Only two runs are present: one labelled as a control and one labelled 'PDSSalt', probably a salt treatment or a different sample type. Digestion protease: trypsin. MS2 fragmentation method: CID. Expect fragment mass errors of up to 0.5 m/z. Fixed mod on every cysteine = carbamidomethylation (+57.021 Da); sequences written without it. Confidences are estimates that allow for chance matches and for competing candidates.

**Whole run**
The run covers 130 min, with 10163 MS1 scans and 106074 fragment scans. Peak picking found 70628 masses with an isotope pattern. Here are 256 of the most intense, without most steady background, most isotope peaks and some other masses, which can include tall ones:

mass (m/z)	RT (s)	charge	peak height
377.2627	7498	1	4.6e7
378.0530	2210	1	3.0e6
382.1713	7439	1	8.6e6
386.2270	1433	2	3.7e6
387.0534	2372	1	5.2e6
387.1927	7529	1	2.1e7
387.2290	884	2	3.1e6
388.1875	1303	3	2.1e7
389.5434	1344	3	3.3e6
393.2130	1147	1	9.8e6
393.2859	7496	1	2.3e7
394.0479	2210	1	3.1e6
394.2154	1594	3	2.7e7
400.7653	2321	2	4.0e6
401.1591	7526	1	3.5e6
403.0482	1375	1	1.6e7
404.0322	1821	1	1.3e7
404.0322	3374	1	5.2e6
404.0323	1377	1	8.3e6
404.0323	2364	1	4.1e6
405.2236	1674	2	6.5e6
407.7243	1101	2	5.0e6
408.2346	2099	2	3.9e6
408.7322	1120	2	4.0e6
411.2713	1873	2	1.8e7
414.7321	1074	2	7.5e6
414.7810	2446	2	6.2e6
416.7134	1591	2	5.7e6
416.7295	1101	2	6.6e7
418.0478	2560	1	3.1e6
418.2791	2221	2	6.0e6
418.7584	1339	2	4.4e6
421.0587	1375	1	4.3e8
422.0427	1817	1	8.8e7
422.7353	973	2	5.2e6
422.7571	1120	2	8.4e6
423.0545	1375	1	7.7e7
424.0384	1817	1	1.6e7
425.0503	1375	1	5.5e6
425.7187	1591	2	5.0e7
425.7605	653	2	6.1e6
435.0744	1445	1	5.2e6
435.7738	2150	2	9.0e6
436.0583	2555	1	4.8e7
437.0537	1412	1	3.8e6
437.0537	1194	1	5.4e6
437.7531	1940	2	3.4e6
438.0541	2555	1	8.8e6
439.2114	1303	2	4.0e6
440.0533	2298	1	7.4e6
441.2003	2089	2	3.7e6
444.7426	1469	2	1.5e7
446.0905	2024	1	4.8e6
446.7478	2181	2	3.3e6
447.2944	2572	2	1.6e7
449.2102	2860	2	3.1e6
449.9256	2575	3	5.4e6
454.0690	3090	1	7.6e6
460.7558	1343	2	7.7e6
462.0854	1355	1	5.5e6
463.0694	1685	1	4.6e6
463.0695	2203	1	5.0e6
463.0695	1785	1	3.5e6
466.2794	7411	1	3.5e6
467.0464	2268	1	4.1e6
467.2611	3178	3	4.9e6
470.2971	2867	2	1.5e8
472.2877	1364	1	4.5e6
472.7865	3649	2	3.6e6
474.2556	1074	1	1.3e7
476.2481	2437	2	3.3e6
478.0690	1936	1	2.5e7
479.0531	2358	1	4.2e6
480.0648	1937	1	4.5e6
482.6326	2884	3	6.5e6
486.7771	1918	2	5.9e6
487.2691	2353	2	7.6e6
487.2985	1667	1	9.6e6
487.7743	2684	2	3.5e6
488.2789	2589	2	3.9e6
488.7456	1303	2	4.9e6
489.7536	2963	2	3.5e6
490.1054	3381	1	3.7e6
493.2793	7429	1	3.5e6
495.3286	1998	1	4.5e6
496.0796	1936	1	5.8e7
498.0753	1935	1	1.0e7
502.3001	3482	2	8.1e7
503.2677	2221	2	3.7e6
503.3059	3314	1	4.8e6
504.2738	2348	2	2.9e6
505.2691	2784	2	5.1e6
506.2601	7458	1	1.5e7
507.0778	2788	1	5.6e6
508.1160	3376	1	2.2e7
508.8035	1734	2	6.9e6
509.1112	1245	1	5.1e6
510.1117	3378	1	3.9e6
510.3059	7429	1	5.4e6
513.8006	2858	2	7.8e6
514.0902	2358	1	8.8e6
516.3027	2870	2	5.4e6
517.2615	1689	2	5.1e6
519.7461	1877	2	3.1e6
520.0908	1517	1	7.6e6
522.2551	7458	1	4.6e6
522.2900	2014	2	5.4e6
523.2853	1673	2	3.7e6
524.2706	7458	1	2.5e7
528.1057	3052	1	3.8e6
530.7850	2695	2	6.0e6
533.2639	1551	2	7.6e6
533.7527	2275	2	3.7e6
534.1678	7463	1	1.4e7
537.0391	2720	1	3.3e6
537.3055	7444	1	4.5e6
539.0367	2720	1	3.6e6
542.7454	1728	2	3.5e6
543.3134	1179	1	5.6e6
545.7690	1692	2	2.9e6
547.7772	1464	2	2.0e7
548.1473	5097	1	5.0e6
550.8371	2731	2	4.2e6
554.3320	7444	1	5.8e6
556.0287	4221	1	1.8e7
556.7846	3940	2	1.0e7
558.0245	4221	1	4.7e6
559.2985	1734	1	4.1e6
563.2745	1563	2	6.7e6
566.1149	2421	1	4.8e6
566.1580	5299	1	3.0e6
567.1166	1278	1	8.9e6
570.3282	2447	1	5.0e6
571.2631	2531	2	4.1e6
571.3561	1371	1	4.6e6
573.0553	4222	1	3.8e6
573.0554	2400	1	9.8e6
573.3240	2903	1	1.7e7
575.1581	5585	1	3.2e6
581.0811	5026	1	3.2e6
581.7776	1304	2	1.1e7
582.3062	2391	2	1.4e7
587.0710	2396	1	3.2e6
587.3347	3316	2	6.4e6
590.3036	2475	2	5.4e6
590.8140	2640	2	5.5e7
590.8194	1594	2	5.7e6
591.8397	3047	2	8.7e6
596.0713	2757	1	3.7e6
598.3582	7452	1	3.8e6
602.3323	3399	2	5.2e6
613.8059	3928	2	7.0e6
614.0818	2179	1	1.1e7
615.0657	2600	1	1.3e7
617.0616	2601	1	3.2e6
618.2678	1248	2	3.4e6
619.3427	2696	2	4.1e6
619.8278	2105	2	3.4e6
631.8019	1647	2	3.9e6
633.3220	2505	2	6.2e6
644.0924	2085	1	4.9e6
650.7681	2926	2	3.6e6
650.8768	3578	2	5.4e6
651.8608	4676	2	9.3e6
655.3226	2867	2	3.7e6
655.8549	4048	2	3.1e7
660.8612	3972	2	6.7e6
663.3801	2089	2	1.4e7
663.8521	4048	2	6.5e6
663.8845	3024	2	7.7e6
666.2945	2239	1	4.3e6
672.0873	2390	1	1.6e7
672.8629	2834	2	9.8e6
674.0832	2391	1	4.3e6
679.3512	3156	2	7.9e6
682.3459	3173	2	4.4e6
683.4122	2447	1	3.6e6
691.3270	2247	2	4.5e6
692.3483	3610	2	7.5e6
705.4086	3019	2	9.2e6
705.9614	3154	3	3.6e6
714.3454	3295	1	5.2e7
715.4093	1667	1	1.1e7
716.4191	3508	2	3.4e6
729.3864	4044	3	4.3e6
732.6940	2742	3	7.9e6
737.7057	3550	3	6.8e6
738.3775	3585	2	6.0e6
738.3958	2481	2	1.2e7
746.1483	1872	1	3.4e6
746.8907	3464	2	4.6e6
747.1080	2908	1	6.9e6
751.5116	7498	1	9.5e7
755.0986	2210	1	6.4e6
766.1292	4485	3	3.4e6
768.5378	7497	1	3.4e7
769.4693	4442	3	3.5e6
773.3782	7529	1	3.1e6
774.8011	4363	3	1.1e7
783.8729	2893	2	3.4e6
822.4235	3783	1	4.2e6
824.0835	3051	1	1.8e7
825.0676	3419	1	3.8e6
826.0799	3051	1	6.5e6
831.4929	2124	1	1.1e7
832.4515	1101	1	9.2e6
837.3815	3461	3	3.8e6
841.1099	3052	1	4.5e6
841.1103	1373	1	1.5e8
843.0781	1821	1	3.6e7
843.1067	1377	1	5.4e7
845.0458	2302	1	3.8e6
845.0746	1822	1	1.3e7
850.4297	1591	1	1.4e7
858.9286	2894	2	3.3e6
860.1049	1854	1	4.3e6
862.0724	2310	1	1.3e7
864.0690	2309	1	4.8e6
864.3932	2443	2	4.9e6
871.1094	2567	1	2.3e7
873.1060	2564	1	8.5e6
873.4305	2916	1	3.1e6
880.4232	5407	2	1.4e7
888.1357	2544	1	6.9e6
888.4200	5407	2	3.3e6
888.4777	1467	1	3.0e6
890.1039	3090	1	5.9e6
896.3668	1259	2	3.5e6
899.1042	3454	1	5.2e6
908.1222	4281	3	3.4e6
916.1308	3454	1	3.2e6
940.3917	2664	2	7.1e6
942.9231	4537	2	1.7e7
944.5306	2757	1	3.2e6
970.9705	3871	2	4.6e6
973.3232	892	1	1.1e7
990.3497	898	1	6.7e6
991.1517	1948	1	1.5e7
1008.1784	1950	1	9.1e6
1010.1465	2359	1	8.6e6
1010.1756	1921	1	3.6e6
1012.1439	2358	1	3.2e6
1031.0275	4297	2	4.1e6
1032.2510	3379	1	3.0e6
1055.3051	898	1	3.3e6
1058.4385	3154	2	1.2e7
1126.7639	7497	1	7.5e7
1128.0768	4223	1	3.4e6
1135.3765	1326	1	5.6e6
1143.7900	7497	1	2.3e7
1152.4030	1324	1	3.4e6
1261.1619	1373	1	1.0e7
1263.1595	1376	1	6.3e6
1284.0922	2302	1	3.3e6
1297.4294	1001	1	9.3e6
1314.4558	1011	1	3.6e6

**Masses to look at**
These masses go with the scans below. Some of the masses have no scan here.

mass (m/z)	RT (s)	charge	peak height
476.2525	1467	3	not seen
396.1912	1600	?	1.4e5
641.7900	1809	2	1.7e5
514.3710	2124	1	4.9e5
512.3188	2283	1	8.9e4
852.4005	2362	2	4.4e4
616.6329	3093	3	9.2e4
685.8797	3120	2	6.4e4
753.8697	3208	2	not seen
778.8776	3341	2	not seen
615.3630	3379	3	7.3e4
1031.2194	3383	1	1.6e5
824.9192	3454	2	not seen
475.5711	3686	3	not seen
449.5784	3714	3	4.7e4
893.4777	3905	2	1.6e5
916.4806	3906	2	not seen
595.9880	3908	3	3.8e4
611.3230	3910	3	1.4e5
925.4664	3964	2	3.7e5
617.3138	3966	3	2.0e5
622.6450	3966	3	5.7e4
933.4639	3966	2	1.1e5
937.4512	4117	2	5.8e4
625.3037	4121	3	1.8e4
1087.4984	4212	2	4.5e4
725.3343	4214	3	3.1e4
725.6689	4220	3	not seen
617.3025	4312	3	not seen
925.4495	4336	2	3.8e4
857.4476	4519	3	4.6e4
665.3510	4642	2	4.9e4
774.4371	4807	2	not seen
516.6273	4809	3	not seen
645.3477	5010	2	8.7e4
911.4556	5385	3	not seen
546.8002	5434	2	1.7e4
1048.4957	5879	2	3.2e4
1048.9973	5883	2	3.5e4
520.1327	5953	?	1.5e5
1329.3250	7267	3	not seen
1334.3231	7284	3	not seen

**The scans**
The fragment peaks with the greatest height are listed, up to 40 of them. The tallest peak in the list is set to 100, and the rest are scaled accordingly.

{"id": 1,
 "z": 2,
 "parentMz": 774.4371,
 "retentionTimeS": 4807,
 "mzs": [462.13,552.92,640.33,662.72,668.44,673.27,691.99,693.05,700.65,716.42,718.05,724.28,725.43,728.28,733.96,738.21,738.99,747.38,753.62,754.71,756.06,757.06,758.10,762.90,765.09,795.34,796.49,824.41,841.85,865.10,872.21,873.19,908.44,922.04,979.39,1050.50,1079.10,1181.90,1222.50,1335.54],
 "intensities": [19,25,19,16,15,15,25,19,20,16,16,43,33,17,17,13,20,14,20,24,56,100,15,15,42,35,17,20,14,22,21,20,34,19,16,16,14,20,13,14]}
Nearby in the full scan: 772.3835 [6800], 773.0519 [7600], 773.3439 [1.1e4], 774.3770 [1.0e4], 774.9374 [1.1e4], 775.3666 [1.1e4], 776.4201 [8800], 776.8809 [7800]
Interpreted peaks: 462.13 [y4] | 640.33 [b6] | 668.44 [y12^2] | 718.05 [y13^2] | 724.28 [y6] | 765.09 [precursor-18^2] | 795.34 [y7] | 796.49 [y7 M+1] | 824.41 [b8] | 908.44 [y8] | 979.39 [y9] | 1222.50 [y11] | 1335.54 [y12]
Peptide: IVIDQALAYVDSLK
P(correct): 99%

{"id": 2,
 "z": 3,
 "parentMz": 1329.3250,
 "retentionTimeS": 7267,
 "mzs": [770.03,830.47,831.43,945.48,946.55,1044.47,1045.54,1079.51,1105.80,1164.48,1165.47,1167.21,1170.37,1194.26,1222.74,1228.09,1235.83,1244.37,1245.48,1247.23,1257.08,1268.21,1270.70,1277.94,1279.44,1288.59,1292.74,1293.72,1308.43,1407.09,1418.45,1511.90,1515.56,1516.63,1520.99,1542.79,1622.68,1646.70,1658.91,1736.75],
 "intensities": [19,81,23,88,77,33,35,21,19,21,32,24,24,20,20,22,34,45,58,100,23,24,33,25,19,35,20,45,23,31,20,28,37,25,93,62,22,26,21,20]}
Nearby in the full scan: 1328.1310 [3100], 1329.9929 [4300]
Interpreted peaks: 830.47 [y8] | 831.43 [y8 M+1] | 945.48 [y9] | 1044.47 [y10] | 1079.51 [y22^2] | 1170.37 [b24^2] | 1235.83 [y25^2] | 1244.37 [y12] | 1407.09 [b29^2] | 1511.90 [b31-18^2] | 1515.56 [b15] | 1516.63 [b15 M+1] | 1520.99 [b31^2] | 1646.70 [y16]
Peptide: YDTNSAESSTFAAGIALEALAGVVSLSDAEVDPSMIGVVK at M+1
P(correct): 30%
Competing matches: YDTN[+0.9840]SAESSTFAAGIALEALAGVVSLSDAEVDPSMIGVVK (15%)

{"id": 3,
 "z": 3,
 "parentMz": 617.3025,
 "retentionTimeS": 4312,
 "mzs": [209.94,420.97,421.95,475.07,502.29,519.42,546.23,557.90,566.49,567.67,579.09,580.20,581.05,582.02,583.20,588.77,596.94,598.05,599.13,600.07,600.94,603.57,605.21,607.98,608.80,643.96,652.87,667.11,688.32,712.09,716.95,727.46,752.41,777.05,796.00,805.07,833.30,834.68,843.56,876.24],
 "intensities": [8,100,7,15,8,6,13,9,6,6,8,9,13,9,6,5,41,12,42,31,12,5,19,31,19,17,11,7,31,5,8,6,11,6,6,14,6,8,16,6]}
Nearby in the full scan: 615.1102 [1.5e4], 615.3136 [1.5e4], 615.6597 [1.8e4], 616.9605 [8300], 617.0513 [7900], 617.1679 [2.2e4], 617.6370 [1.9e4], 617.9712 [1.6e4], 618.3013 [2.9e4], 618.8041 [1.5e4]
Interpreted peaks: 475.07 [y5] | 546.23 [y6] | 557.90 [b13-18^2] | 599.13 [y7-18] | 652.87 [b15^2] | 688.32 [b16^2] | 716.95 [b17^2] | 752.41 [b18^2] | 796.00 [b19^2] | 805.07 [b8] | 843.56 [b20-18^2] | 876.24 [b9]
Peptide: FTAEDVAAAAGGATAAGASLQ
P(correct): 60%

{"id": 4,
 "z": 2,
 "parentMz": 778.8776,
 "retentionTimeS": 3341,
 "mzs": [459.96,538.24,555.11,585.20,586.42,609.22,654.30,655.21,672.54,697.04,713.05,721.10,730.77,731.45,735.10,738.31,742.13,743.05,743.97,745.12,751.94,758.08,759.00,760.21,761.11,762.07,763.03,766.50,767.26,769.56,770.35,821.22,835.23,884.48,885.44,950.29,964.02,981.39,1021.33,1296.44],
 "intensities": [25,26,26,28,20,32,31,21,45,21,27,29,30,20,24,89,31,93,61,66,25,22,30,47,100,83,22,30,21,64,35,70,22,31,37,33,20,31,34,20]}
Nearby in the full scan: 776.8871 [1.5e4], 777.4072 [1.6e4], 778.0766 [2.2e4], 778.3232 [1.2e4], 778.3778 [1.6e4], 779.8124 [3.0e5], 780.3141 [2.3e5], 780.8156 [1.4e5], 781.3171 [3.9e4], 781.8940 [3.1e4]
Interpreted peaks: nothing assigned
Peptide: no peptide assigned

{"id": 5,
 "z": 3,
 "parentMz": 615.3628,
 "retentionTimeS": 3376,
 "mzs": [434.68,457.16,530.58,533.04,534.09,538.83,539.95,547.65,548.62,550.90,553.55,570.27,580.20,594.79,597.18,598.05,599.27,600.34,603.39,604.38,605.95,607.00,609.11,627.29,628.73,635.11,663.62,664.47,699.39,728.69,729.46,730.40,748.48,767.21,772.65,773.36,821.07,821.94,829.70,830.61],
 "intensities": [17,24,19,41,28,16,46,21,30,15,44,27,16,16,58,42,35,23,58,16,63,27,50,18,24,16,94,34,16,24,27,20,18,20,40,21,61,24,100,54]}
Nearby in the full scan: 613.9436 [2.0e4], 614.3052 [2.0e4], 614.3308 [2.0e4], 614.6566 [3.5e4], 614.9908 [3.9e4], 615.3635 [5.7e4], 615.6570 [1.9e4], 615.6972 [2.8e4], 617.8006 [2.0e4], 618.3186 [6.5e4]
Interpreted peaks: 457.16 [y4] | 530.58 [b10^2] | 548.62 [y11^2] | 570.27 [y5] | 627.29 [y6] | 748.48 [b7]
Peptide: LVHLATIPITGTGINPAR
P(correct): 55%
Competing matches: IVHLATIPITGTGINPAR (20%)

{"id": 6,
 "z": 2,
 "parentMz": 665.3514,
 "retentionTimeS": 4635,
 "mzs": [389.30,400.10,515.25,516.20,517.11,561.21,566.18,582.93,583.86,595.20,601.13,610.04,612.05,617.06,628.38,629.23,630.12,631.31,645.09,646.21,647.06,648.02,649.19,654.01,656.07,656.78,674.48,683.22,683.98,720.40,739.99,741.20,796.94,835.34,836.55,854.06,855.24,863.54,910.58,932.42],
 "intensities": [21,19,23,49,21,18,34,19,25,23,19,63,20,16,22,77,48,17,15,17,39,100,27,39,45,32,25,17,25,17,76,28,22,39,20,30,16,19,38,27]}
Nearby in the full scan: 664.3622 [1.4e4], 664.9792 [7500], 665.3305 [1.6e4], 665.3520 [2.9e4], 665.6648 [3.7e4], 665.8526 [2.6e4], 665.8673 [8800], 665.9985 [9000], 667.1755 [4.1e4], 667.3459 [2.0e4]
Interpreted peaks: 389.30 [y3] | 610.04 [b5] | 656.07 [precursor-18^2] | 720.40 [y6] | 835.34 [y7]
Peptide: [-17.0265]-QHFVDALFTLR
P(correct): 90%

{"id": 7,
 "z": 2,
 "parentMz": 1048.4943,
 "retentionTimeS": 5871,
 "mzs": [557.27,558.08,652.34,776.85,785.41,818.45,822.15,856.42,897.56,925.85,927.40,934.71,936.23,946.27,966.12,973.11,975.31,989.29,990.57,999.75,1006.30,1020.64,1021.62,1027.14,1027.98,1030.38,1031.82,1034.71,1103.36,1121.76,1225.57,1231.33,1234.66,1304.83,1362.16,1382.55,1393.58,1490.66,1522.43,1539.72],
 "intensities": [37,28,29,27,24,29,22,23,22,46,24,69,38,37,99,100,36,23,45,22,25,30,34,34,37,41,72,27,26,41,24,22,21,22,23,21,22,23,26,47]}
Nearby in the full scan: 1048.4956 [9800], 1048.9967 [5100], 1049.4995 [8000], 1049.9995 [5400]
Interpreted peaks: 557.27 [y5] | 652.34 [y6-18] | 785.41 [y7] | 856.42 [y8] | 1304.83 [y12] | 1539.72 [b14]
Peptide: ETMDMLAFLGMADLPGVER
P(correct): 30%

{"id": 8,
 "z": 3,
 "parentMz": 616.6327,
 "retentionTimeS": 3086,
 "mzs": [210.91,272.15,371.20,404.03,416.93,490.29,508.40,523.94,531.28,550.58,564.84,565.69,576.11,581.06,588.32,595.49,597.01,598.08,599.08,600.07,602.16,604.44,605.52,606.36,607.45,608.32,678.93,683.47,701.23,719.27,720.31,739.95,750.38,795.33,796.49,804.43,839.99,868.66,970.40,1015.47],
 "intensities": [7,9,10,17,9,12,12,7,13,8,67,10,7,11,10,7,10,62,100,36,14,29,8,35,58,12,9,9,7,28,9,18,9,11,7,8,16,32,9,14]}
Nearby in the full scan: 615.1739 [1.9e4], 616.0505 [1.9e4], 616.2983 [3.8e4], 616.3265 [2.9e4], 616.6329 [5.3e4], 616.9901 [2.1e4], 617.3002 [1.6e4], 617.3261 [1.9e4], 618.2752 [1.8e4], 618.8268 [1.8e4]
Interpreted peaks: 416.93 [y7^2] | 490.29 [y8^2] | 508.40 [b9^2] | 564.84 [b10^2] | 588.32 [y5-18 or y10-18^2] | 606.36 [y5] | 678.93 [b12^2] | 701.23 [y6-18] | 719.27 [y6] | 720.31 [y6 M+1] | 868.66 [b8] | 1015.47 [b9]
Peptide: SSLNHDDVFILDTENK at M+1
P(correct): 90%

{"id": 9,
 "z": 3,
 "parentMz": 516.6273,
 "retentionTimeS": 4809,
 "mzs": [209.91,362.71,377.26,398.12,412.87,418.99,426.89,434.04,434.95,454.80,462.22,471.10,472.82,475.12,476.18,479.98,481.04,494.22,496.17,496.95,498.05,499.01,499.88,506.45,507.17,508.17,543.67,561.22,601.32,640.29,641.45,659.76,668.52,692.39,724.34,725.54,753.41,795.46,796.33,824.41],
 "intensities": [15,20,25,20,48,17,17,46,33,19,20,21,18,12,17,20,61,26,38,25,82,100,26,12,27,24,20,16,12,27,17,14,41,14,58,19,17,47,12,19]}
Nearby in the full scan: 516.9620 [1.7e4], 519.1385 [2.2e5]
Same neutral mass as scan 1, at another charge and at about the same time. The peaks in common include that scan's b6, b8, y4, y6, y7 and y12^2.
Interpreted peaks: 362.71 [y6^2] | 377.26 [b7^2] | 398.12 [y7^2] | 412.87 [b8^2] | 454.80 [y8^2] | 462.22 [y4] | 494.22 [b9^2] | 561.22 [y5] | 601.32 [b11^2] | 640.29 [b6] | 668.52 [y12^2] | 692.39 [b13-18^2] | 724.34 [y6] | 725.54 [y6 M+1] | 753.41 [b7] | 795.46 [y7] | 796.33 [y7 M+1] | 824.41 [b8]
Peptide: IVIDQALAYVDSLK
P(correct): 90%

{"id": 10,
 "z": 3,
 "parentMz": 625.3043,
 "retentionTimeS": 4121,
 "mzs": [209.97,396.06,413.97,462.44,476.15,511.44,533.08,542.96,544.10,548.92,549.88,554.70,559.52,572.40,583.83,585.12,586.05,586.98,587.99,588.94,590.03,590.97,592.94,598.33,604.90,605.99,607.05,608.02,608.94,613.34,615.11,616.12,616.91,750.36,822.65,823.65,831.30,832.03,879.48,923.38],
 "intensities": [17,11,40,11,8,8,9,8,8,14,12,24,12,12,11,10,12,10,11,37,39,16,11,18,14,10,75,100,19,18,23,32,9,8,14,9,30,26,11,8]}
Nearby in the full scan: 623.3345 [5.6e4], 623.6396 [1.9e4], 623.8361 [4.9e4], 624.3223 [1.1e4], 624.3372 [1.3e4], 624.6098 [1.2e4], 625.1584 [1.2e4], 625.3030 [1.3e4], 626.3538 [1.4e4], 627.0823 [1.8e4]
Interpreted peaks: 462.44 [y8^2] | 750.36 [b13^2] | 831.30 [y14^2] | 923.38 [y8]
Peptide: VLPYSDYIFGNETEAR
P(correct): 90%

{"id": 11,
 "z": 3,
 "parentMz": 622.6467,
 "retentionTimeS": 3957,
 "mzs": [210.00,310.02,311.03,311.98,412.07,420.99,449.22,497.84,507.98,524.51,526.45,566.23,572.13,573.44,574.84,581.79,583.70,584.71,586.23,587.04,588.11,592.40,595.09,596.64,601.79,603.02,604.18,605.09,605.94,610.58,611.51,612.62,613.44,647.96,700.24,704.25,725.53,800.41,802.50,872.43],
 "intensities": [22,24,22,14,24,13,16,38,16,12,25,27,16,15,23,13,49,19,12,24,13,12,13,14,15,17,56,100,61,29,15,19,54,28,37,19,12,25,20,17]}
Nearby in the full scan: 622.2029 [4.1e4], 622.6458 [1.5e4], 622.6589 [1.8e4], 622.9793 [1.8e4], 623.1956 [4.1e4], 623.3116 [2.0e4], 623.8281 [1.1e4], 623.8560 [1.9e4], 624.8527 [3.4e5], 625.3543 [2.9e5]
Interpreted peaks: 449.22 [y9^2] | 497.84 [y10^2] | 526.45 [y11^2] | 572.13 [b5] | 573.44 [b11-18^2] | 583.70 [y12^2] | 601.79 [b12-18^2] | 647.96 [y13^2] | 700.24 [b6] | 800.41 [y8] | 802.50 [y16^2] | 872.43 [b8]
Peptide: DM[+15.9949]PVLQDGPPPGGFAPVR
P(correct): 90%

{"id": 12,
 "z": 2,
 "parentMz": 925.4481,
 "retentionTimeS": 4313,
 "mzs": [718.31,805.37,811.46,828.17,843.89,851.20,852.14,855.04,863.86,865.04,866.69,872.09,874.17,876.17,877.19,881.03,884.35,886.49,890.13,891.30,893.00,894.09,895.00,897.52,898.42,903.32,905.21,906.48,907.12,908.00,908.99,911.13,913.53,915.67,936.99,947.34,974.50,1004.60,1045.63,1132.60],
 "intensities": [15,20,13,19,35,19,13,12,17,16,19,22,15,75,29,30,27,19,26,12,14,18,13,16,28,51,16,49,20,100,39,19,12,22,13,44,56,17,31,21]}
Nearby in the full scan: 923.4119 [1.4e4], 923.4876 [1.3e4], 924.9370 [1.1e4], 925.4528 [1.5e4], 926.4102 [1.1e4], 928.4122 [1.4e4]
Interpreted peaks: 718.31 [y8] | 805.37 [b8] | 876.17 [b9] | 877.19 [b9 M+1] | 903.32 [y11] | 947.34 [b10] | 974.50 [y12] | 1004.60 [b11] | 1045.63 [y13] | 1132.60 [b13]
Peptide: FTAEDVAAAAGGATAAGASLQ
P(correct): 60%

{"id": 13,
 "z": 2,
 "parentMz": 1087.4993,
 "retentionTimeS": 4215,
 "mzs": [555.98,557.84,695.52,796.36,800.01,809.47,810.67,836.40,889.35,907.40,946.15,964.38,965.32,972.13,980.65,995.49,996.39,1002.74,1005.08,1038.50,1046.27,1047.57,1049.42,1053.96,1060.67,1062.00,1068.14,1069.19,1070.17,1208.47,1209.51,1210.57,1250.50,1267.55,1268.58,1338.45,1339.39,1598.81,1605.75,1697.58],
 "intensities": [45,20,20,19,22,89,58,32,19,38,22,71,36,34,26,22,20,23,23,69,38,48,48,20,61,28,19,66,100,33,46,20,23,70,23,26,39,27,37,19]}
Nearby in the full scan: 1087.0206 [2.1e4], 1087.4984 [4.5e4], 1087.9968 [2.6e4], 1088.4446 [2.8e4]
Interpreted peaks: 796.36 [y6] | 800.01 [y14^2] | 836.40 [b7] | 889.35 [b8-18] | 907.40 [b8] | 964.38 [b9] | 965.32 [b9 M+1] | 995.49 [y8] | 1210.57 [y10] | 1250.50 [b12 or y11-17] | 1267.55 [y11] | 1268.58 [y11 M+1] | 1338.45 [y12] | 1598.81 [y14] | 1605.75 [b15]
Peptide: TEMDVFLAGNTAQQVCDFK
P(correct): 99%

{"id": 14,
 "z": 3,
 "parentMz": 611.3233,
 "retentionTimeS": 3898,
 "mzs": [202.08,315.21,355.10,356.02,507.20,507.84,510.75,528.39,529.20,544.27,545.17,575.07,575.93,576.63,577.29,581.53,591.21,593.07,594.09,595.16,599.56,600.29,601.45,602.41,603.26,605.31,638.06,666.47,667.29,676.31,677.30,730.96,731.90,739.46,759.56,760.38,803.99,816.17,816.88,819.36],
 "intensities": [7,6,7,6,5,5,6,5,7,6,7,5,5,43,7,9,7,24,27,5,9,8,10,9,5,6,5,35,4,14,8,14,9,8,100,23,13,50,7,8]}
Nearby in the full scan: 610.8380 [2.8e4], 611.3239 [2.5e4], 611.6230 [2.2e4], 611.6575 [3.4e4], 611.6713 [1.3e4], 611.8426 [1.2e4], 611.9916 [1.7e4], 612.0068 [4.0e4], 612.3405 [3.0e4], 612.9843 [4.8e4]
Interpreted peaks: 202.08 [b2] | 315.21 [b3] | 355.10 [b4-17] | 581.53 [y10^2] | 600.29 [y5] | 638.06 [y11^2] | 666.47 [y12^2] | 730.96 [y13^2] | 759.56 [y14^2] | 816.17 [y15^2]
Peptide: SNIGEGLSLFVDEAKPR
P(correct): 90%

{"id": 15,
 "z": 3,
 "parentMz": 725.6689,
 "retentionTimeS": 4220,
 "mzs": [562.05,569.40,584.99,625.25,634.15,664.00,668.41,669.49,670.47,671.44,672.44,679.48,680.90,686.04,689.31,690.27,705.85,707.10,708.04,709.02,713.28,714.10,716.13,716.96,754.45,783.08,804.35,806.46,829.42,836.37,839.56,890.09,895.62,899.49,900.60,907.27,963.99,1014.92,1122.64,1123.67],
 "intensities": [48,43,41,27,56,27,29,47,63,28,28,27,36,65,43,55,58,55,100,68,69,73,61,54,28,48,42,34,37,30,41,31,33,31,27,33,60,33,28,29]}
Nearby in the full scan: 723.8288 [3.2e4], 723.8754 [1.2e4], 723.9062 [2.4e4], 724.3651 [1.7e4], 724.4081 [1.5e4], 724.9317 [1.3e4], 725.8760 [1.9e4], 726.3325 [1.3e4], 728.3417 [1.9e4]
Interpreted peaks: 634.15 [y11^2] | 668.41 [y5] | 836.37 [b7] | 907.27 [b8 or y16^2]
Peptide: TEMDVFLAGNTAQQVCDFK at M+1
P(correct): 45%

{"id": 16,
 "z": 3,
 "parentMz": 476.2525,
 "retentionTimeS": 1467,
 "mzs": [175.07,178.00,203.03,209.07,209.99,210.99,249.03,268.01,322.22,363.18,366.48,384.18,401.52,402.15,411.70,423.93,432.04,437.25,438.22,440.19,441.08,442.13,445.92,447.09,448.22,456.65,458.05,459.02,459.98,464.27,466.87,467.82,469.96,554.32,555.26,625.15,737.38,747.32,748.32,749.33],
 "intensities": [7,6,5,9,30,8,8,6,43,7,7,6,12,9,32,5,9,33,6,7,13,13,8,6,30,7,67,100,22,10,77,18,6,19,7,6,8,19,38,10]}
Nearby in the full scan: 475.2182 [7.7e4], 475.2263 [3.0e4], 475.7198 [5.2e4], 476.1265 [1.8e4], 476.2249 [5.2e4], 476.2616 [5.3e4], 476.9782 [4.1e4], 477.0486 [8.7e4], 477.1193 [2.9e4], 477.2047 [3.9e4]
Interpreted peaks: 366.48 [b8^2] | 384.18 [y9^2] | 401.52 [b9^2] | 437.25 [b10^2] | 440.19 [y5-17] | 464.27 [a5] | 554.32 [y6] | 555.26 [y6 M+1]
Peptide: DHAPAPAAAAPAAAPK
P(correct): 90%

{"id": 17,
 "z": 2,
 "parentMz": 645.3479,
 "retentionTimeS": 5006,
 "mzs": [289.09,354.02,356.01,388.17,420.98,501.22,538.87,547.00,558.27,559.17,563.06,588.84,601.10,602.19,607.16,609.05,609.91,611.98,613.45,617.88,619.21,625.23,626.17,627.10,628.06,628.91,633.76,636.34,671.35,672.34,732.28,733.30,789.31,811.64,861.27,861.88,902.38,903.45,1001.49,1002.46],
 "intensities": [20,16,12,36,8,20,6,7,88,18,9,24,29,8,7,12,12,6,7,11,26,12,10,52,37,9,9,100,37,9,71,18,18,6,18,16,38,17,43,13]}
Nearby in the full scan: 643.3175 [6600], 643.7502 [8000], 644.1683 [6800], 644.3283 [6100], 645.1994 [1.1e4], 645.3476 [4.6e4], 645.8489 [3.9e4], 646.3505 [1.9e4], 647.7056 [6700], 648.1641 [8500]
Interpreted peaks: 289.09 [y2] | 388.17 [y3] | 501.22 [y4] | 558.27 [y5] | 559.17 [y5 M+1] | 588.84 [y11^2] | 619.21 [b6] | 636.34 [precursor-18^2] | 671.35 [y6] | 672.34 [y6 M+1] | 732.28 [b7] | 733.30 [b7 M+1] | 789.31 [b8] | 902.38 [b9] | 903.45 [b9 M+1] | 1001.49 [b10] | 1002.46 [b10 M+1]
Peptide: [+42.0106]-ATM[+15.9949]GSLIGLVNR
P(correct): 99%

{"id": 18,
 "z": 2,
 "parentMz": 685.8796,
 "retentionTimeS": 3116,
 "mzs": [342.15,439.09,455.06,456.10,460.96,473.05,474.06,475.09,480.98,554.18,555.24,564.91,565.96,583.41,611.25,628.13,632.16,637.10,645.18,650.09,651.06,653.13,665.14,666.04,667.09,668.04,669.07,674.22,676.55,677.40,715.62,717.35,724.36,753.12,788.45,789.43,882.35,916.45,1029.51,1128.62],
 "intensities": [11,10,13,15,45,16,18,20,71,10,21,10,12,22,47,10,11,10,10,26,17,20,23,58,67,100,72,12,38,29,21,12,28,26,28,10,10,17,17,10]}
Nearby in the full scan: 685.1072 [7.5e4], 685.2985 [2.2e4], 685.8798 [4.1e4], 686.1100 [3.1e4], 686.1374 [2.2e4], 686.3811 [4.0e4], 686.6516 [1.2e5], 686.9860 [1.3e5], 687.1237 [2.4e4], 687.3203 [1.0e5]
Interpreted peaks: 342.15 [b3] | 455.06 [b4] | 474.06 [y4] | 555.24 [a5] | 564.91 [y10^2] | 583.41 [b5] | 676.55 [precursor-18^2] | 717.35 [y6] | 788.45 [y7] | 789.43 [y7 M+1] | 916.45 [y8] | 1029.51 [y9] | 1128.62 [y10]
Peptide: IEVLQAQDDLVK
P(correct): 99%

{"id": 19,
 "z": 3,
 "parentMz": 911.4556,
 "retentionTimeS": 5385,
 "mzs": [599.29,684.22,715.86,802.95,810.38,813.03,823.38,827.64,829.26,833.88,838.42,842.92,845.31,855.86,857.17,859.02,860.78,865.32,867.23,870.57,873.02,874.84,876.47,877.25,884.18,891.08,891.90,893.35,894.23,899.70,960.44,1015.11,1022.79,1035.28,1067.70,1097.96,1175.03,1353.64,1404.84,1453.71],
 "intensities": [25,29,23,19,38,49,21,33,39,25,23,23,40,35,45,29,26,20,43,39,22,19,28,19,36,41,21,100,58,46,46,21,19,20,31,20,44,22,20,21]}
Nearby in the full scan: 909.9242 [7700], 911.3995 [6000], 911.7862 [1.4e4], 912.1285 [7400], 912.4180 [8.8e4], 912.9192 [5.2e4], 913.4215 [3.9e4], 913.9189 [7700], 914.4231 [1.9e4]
Interpreted peaks: 833.88 [y14^2] | 960.44 [y8] | 1175.03 [y21^2]
Peptide: VDGIGEALLVVSHDGYFPEMDEIVK
P(correct): 60%

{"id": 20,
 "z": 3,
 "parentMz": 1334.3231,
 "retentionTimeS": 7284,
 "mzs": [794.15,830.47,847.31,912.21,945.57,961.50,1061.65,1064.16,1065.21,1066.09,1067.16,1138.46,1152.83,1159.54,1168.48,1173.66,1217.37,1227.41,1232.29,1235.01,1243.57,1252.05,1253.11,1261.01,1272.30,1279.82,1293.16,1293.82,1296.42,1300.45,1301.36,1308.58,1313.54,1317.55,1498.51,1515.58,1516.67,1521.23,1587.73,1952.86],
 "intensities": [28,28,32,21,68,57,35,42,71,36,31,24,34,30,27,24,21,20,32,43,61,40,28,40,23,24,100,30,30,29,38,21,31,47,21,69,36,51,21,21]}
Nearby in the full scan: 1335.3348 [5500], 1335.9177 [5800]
Interpreted peaks: 794.15 [b16^2] | 961.50 [y9] | 1243.57 [y25^2] | 1300.45 [y26^2] | 1313.54 [b27^2] | 1498.51 [b15-17] | 1515.58 [b15] | 1516.67 [b15 M+1] | 1521.23 [b31^2]
Peptide: YDTNSAESSTFAAGIALEALAGVVSLSDAEVDPSM[+15.9949]IGVVK
P(correct): 60%

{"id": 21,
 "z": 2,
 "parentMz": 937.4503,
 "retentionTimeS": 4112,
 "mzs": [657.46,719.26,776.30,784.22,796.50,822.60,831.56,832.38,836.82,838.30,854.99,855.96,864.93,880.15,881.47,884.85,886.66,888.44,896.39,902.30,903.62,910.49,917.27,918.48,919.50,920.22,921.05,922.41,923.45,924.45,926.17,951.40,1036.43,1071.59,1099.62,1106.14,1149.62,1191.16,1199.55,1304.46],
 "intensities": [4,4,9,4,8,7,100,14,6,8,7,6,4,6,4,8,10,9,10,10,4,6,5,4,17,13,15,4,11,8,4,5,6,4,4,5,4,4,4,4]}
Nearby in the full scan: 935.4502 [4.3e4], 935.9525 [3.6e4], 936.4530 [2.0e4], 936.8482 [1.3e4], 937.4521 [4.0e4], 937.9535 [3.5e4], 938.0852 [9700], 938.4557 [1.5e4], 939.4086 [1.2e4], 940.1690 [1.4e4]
Interpreted peaks: 719.26 [y6] | 776.30 [y7] | 831.56 [y14^2] | 838.30 [b7] | 923.45 [y8] | 951.40 [b8] | 1036.43 [y9] | 1199.55 [y10]
Peptide: VLPYSDYIFGNETEAR
P(correct): 90%

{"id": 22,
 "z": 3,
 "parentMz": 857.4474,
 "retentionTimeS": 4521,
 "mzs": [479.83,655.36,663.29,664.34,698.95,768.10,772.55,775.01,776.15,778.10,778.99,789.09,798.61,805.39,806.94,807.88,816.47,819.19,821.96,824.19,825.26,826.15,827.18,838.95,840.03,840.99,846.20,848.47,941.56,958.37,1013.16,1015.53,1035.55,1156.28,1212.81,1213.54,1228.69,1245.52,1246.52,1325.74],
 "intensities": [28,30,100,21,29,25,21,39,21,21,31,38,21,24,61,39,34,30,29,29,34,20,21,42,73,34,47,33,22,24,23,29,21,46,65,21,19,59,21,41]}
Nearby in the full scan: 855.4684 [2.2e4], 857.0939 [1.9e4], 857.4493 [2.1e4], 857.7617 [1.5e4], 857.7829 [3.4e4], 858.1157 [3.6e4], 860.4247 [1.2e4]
Interpreted peaks: 479.83 [b8^2] | 663.29 [y12^2] | 698.95 [y13^2] | 772.55 [y7] | 806.94 [y15^2] | 941.56 [b17-18^2 or b8-17] | 958.37 [b8] | 1015.53 [y9] | 1035.55 [b19^2] | 1156.28 [b21^2] | 1212.81 [b22^2] | 1228.69 [y11] | 1245.52 [b11] | 1246.52 [b11 M+1] | 1325.74 [y12]
Peptide: YPLNEELVSEAPNVNETAVQLIK
P(correct): 90%

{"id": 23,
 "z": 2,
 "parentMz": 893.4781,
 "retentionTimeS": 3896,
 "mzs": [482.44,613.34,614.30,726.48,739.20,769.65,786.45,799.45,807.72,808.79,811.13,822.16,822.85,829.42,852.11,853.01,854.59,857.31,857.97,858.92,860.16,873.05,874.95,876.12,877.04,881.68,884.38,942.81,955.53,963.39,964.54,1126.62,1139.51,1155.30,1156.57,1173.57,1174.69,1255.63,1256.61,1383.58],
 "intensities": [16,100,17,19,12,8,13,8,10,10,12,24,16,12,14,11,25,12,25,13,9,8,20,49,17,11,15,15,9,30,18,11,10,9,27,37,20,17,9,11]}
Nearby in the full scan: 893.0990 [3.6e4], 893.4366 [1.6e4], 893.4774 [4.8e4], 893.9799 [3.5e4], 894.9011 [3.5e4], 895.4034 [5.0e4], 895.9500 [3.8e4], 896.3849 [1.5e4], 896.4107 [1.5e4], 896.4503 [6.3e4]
Interpreted peaks: 613.34 [y5] | 614.30 [y5 M+1] | 726.48 [y6] | 854.59 [y7] | 884.38 [precursor-18^2] | 955.53 [y8] | 1126.62 [y10] | 1156.57 [b11-17] | 1173.57 [b11] | 1174.69 [b11 M+1] | 1255.63 [y11] | 1256.61 [y11 M+1] | 1383.58 [b13]
Peptide: LGNFVEGNTQIPIIDR
P(correct): 99%

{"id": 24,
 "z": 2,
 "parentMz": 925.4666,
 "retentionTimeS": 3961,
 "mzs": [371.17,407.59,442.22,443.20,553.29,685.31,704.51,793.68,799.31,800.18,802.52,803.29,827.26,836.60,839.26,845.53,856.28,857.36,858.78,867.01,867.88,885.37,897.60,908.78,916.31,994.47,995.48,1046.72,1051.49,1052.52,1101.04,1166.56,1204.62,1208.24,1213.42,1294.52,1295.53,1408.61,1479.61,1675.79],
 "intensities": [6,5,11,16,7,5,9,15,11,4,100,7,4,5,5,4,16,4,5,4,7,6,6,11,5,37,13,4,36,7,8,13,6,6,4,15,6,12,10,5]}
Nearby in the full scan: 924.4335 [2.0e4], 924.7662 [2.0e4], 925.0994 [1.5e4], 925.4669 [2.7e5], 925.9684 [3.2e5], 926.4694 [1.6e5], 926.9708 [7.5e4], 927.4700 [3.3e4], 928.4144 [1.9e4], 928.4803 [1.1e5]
Interpreted peaks: 371.17 [y3] | 442.22 [y4] | 443.20 [b4] | 685.31 [y7-18] | 704.51 [y14^2] | 799.31 [b7] | 800.18 [b7 M+1] | 802.52 [y16^2] | 839.26 [b8-17] | 856.28 [b8] | 857.36 [b8 M+1] | 867.88 [y17^2] | 916.31 [precursor-18^2] | 994.47 [y10] | 995.48 [y10 M+1] | 1051.49 [y11] | 1052.52 [y11 M+1] | 1166.56 [y12] | 1204.62 [b12] | 1294.52 [y13] | 1295.53 [y13 M+1] | 1408.61 [b14] | 1479.61 [b15] | 1675.79 [b17]
Peptide: DMPVLQDGPPPGGFAPVR
P(correct): 99%

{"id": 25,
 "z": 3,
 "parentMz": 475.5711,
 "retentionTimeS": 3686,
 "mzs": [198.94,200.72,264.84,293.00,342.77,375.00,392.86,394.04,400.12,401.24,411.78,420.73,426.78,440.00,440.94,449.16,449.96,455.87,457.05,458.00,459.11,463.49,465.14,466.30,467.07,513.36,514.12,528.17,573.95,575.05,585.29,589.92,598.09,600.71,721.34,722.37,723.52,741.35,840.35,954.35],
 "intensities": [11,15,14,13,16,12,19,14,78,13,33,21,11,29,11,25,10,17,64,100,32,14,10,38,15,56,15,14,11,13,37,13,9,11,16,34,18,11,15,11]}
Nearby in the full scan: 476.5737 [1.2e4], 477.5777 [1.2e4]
Interpreted peaks: 200.72 [y4^2] | 264.84 [y6^2] | 293.00 [y7^2] | 342.77 [y8^2] | 400.12 [y4] | 401.24 [y4 M+1] | 411.78 [b7-18^2] | 420.73 [b7^2] | 449.16 [b8^2] | 513.36 [b10^2] | 528.17 [y6] | 585.29 [y7] | 589.92 [y12^2] | 741.35 [b6] | 840.35 [b7] | 954.35 [b9]
Peptide: VFFDMTVGGAPAGR
P(correct): 99%

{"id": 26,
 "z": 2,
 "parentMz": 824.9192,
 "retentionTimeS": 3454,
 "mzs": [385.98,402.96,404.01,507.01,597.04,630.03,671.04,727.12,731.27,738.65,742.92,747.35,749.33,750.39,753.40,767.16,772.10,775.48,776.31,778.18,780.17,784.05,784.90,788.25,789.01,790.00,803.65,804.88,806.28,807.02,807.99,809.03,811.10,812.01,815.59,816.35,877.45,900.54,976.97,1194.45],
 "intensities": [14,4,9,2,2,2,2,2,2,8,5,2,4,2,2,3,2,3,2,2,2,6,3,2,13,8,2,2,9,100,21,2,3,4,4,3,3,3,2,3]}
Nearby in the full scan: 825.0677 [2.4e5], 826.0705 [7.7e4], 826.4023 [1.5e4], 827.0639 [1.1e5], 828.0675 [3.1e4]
Interpreted peaks: 749.33 [y6] | 750.39 [y6 M+1] | 877.45 [y8] | 900.54 [b9] | 1194.45 [y11]
Peptide: LLIDGPYGAPAQDYR
P(correct): 60%

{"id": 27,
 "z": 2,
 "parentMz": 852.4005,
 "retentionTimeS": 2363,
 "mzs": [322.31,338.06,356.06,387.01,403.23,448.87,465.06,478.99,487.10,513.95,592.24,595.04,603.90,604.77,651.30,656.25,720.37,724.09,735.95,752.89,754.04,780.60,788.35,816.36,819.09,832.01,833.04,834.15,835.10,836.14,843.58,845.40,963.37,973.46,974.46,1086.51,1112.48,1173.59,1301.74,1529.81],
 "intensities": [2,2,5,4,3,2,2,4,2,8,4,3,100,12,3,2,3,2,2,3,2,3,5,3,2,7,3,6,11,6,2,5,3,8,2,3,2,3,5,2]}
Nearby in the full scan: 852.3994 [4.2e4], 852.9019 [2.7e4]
Interpreted peaks: 592.24 [y5] | 752.89 [y14^2] | 788.35 [y7] | 843.58 [precursor-18^2] | 845.40 [y8] | 973.46 [y9] | 974.46 [y9 M+1] | 1086.51 [y10] | 1112.48 [b12] | 1173.59 [y11]
Peptide: AGAGNCSLQGPVGCSIR
P(correct): 99%

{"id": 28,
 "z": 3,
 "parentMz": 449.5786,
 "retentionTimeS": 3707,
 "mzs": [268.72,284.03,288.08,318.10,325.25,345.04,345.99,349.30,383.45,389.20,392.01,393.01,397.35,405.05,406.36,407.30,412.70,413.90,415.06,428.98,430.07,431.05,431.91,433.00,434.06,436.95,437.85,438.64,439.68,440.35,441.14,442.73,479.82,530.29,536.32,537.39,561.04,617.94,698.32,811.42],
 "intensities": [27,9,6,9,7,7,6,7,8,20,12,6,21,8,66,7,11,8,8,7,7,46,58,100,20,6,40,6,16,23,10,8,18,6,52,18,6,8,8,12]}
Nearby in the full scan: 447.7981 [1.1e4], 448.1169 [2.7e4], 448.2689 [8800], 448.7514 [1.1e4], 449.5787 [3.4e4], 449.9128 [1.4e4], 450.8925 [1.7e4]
Interpreted peaks: 268.72 [y4^2] | 288.08 [y2] | 325.25 [y5^2] | 389.20 [y3] | 397.35 [b7-18^2] | 406.36 [b7^2] | 479.82 [b8^2] | 530.29 [b9^2] | 536.32 [y4] | 537.39 [y4 M+1] | 698.32 [b6] | 811.42 [b7]
Peptide: QHFVDALFTLR
P(correct): 98%

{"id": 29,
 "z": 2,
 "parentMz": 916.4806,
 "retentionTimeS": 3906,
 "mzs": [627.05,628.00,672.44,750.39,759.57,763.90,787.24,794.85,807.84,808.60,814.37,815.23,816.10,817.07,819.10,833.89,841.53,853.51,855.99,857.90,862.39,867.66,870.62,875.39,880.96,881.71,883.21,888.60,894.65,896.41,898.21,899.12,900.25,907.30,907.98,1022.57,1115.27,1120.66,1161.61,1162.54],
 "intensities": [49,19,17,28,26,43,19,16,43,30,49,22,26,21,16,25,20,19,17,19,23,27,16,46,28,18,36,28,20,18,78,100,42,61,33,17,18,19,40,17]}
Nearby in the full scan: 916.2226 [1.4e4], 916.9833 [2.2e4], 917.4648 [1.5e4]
Interpreted peaks: 759.57 [y14^2] | 814.37 [y7] | 815.23 [y7 M+1] | 816.10 [y15^2] | 853.51 [b9-18] | 907.30 [precursor-18^2] | 1161.61 [y10] | 1162.54 [y10 M+1]
Peptide: SNIGEGLSLFVDEAKPR
P(correct): 90%

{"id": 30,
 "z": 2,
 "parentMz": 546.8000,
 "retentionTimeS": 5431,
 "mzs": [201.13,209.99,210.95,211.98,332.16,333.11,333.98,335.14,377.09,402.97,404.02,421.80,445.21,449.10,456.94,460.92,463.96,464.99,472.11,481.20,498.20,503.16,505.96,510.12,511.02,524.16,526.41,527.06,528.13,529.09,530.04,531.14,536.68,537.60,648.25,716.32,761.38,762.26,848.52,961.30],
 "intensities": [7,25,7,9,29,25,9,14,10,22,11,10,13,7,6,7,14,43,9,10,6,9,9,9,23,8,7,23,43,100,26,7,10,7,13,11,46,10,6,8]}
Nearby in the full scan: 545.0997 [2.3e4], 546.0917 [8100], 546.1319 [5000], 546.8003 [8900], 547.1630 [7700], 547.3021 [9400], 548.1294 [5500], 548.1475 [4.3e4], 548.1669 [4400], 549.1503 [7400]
Interpreted peaks: 332.16 [y3] | 377.09 [b4] | 445.21 [y4] | 526.41 [y5-18] | 648.25 [b7] | 716.32 [y7] | 761.38 [b8] | 762.26 [b8 M+1] | 848.52 [b9] | 961.30 [b10]
Peptide: GYGVGDVISLL
P(correct): 99%

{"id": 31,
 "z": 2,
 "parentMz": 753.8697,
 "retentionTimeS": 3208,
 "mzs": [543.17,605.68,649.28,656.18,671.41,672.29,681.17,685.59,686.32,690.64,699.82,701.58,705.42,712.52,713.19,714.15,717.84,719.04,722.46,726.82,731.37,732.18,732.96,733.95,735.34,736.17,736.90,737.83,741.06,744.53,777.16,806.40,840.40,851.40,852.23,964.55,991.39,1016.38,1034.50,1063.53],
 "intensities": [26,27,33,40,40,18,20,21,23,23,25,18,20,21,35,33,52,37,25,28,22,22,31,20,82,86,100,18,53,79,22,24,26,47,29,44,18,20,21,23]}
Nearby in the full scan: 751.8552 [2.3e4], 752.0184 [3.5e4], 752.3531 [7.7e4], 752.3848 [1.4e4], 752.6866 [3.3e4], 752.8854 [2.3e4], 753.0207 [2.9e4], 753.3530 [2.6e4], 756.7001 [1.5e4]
Interpreted peaks: 543.17 [b6] | 649.28 [y5] | 656.18 [b7] | 744.53 [precursor-18^2] | 840.40 [b9-18] | 851.40 [y7] | 852.23 [y7 M+1] | 964.55 [y8] | 1063.53 [y9]
Peptide: DEAGAVITTPEEFK
P(correct): 90%

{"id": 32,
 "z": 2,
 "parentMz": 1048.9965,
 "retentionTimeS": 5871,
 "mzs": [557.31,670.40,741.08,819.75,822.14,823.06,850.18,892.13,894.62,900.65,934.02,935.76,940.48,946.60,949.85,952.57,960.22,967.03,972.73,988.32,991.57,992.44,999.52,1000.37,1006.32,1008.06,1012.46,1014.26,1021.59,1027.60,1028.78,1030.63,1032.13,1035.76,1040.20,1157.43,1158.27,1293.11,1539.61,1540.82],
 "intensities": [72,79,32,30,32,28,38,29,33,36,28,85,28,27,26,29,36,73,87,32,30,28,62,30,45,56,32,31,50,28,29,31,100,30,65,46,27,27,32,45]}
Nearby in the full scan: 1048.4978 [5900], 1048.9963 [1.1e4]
Interpreted peaks: 557.31 [y5] | 670.40 [y6] | 1027.60 [y10-17] | 1157.43 [y11] | 1158.27 [y11 M+1] | 1539.61 [b14]
Peptide: ETMDMLAFLGMADLPGVER at M+1
P(correct): 30%

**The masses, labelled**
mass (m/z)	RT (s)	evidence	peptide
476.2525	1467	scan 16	DHAPAPAAAAPAAAPK
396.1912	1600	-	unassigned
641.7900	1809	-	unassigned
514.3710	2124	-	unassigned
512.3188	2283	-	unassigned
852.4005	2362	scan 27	AGAGNCSLQGPVGCSIR
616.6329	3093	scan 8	SSLNHDDVFILDTENK at M+1
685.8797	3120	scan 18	IEVLQAQDDLVK
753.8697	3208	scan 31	DEAGAVITTPEEFK
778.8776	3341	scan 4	unassigned
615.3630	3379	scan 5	LVHLATIPITGTGINPAR (uncertain)
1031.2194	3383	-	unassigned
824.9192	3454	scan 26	LLIDGPYGAPAQDYR (uncertain)
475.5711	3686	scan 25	VFFDMTVGGAPAGR
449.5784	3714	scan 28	QHFVDALFTLR
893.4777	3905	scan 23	LGNFVEGNTQIPIIDR
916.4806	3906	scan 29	SNIGEGLSLFVDEAKPR
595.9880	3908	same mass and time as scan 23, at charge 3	LGNFVEGNTQIPIIDR
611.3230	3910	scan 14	SNIGEGLSLFVDEAKPR
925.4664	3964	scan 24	DMPVLQDGPPPGGFAPVR
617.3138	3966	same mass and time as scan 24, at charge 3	DMPVLQDGPPPGGFAPVR
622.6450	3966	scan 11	DM[+15.9949]PVLQDGPPPGGFAPVR
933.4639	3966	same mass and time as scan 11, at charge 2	DM[+15.9949]PVLQDGPPPGGFAPVR
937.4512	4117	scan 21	VLPYSDYIFGNETEAR
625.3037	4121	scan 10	VLPYSDYIFGNETEAR
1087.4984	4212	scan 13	TEMDVFLAGNTAQQVCDFK
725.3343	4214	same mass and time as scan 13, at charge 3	TEMDVFLAGNTAQQVCDFK
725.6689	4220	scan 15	TEMDVFLAGNTAQQVCDFK at M+1 (only a guess)
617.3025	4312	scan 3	FTAEDVAAAAGGATAAGASLQ (uncertain)
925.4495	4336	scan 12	FTAEDVAAAAGGATAAGASLQ (uncertain)
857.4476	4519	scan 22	YPLNEELVSEAPNVNETAVQLIK
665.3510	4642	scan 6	[-17.0265]-QHFVDALFTLR
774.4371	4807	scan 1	IVIDQALAYVDSLK
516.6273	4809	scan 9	IVIDQALAYVDSLK
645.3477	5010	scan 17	[+42.0106]-ATM[+15.9949]GSLIGLVNR
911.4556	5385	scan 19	VDGIGEALLVVSHDGYFPEMDEIVK (uncertain)
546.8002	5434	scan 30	GYGVGDVISLL
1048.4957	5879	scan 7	ETMDMLAFLGMADLPGVER (only a guess)
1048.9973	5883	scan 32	ETMDMLAFLGMADLPGVER at M+1 (only a guess)
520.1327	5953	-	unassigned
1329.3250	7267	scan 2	YDTNSAESSTFAAGIALEALAGVVSLSDAEVDPSMIGVVK at M+1 (only a guess)
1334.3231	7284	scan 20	YDTNSAESSTFAAGIALEALAGVVSLSDAEVDPSM[+15.9949]IGVVK (uncertain)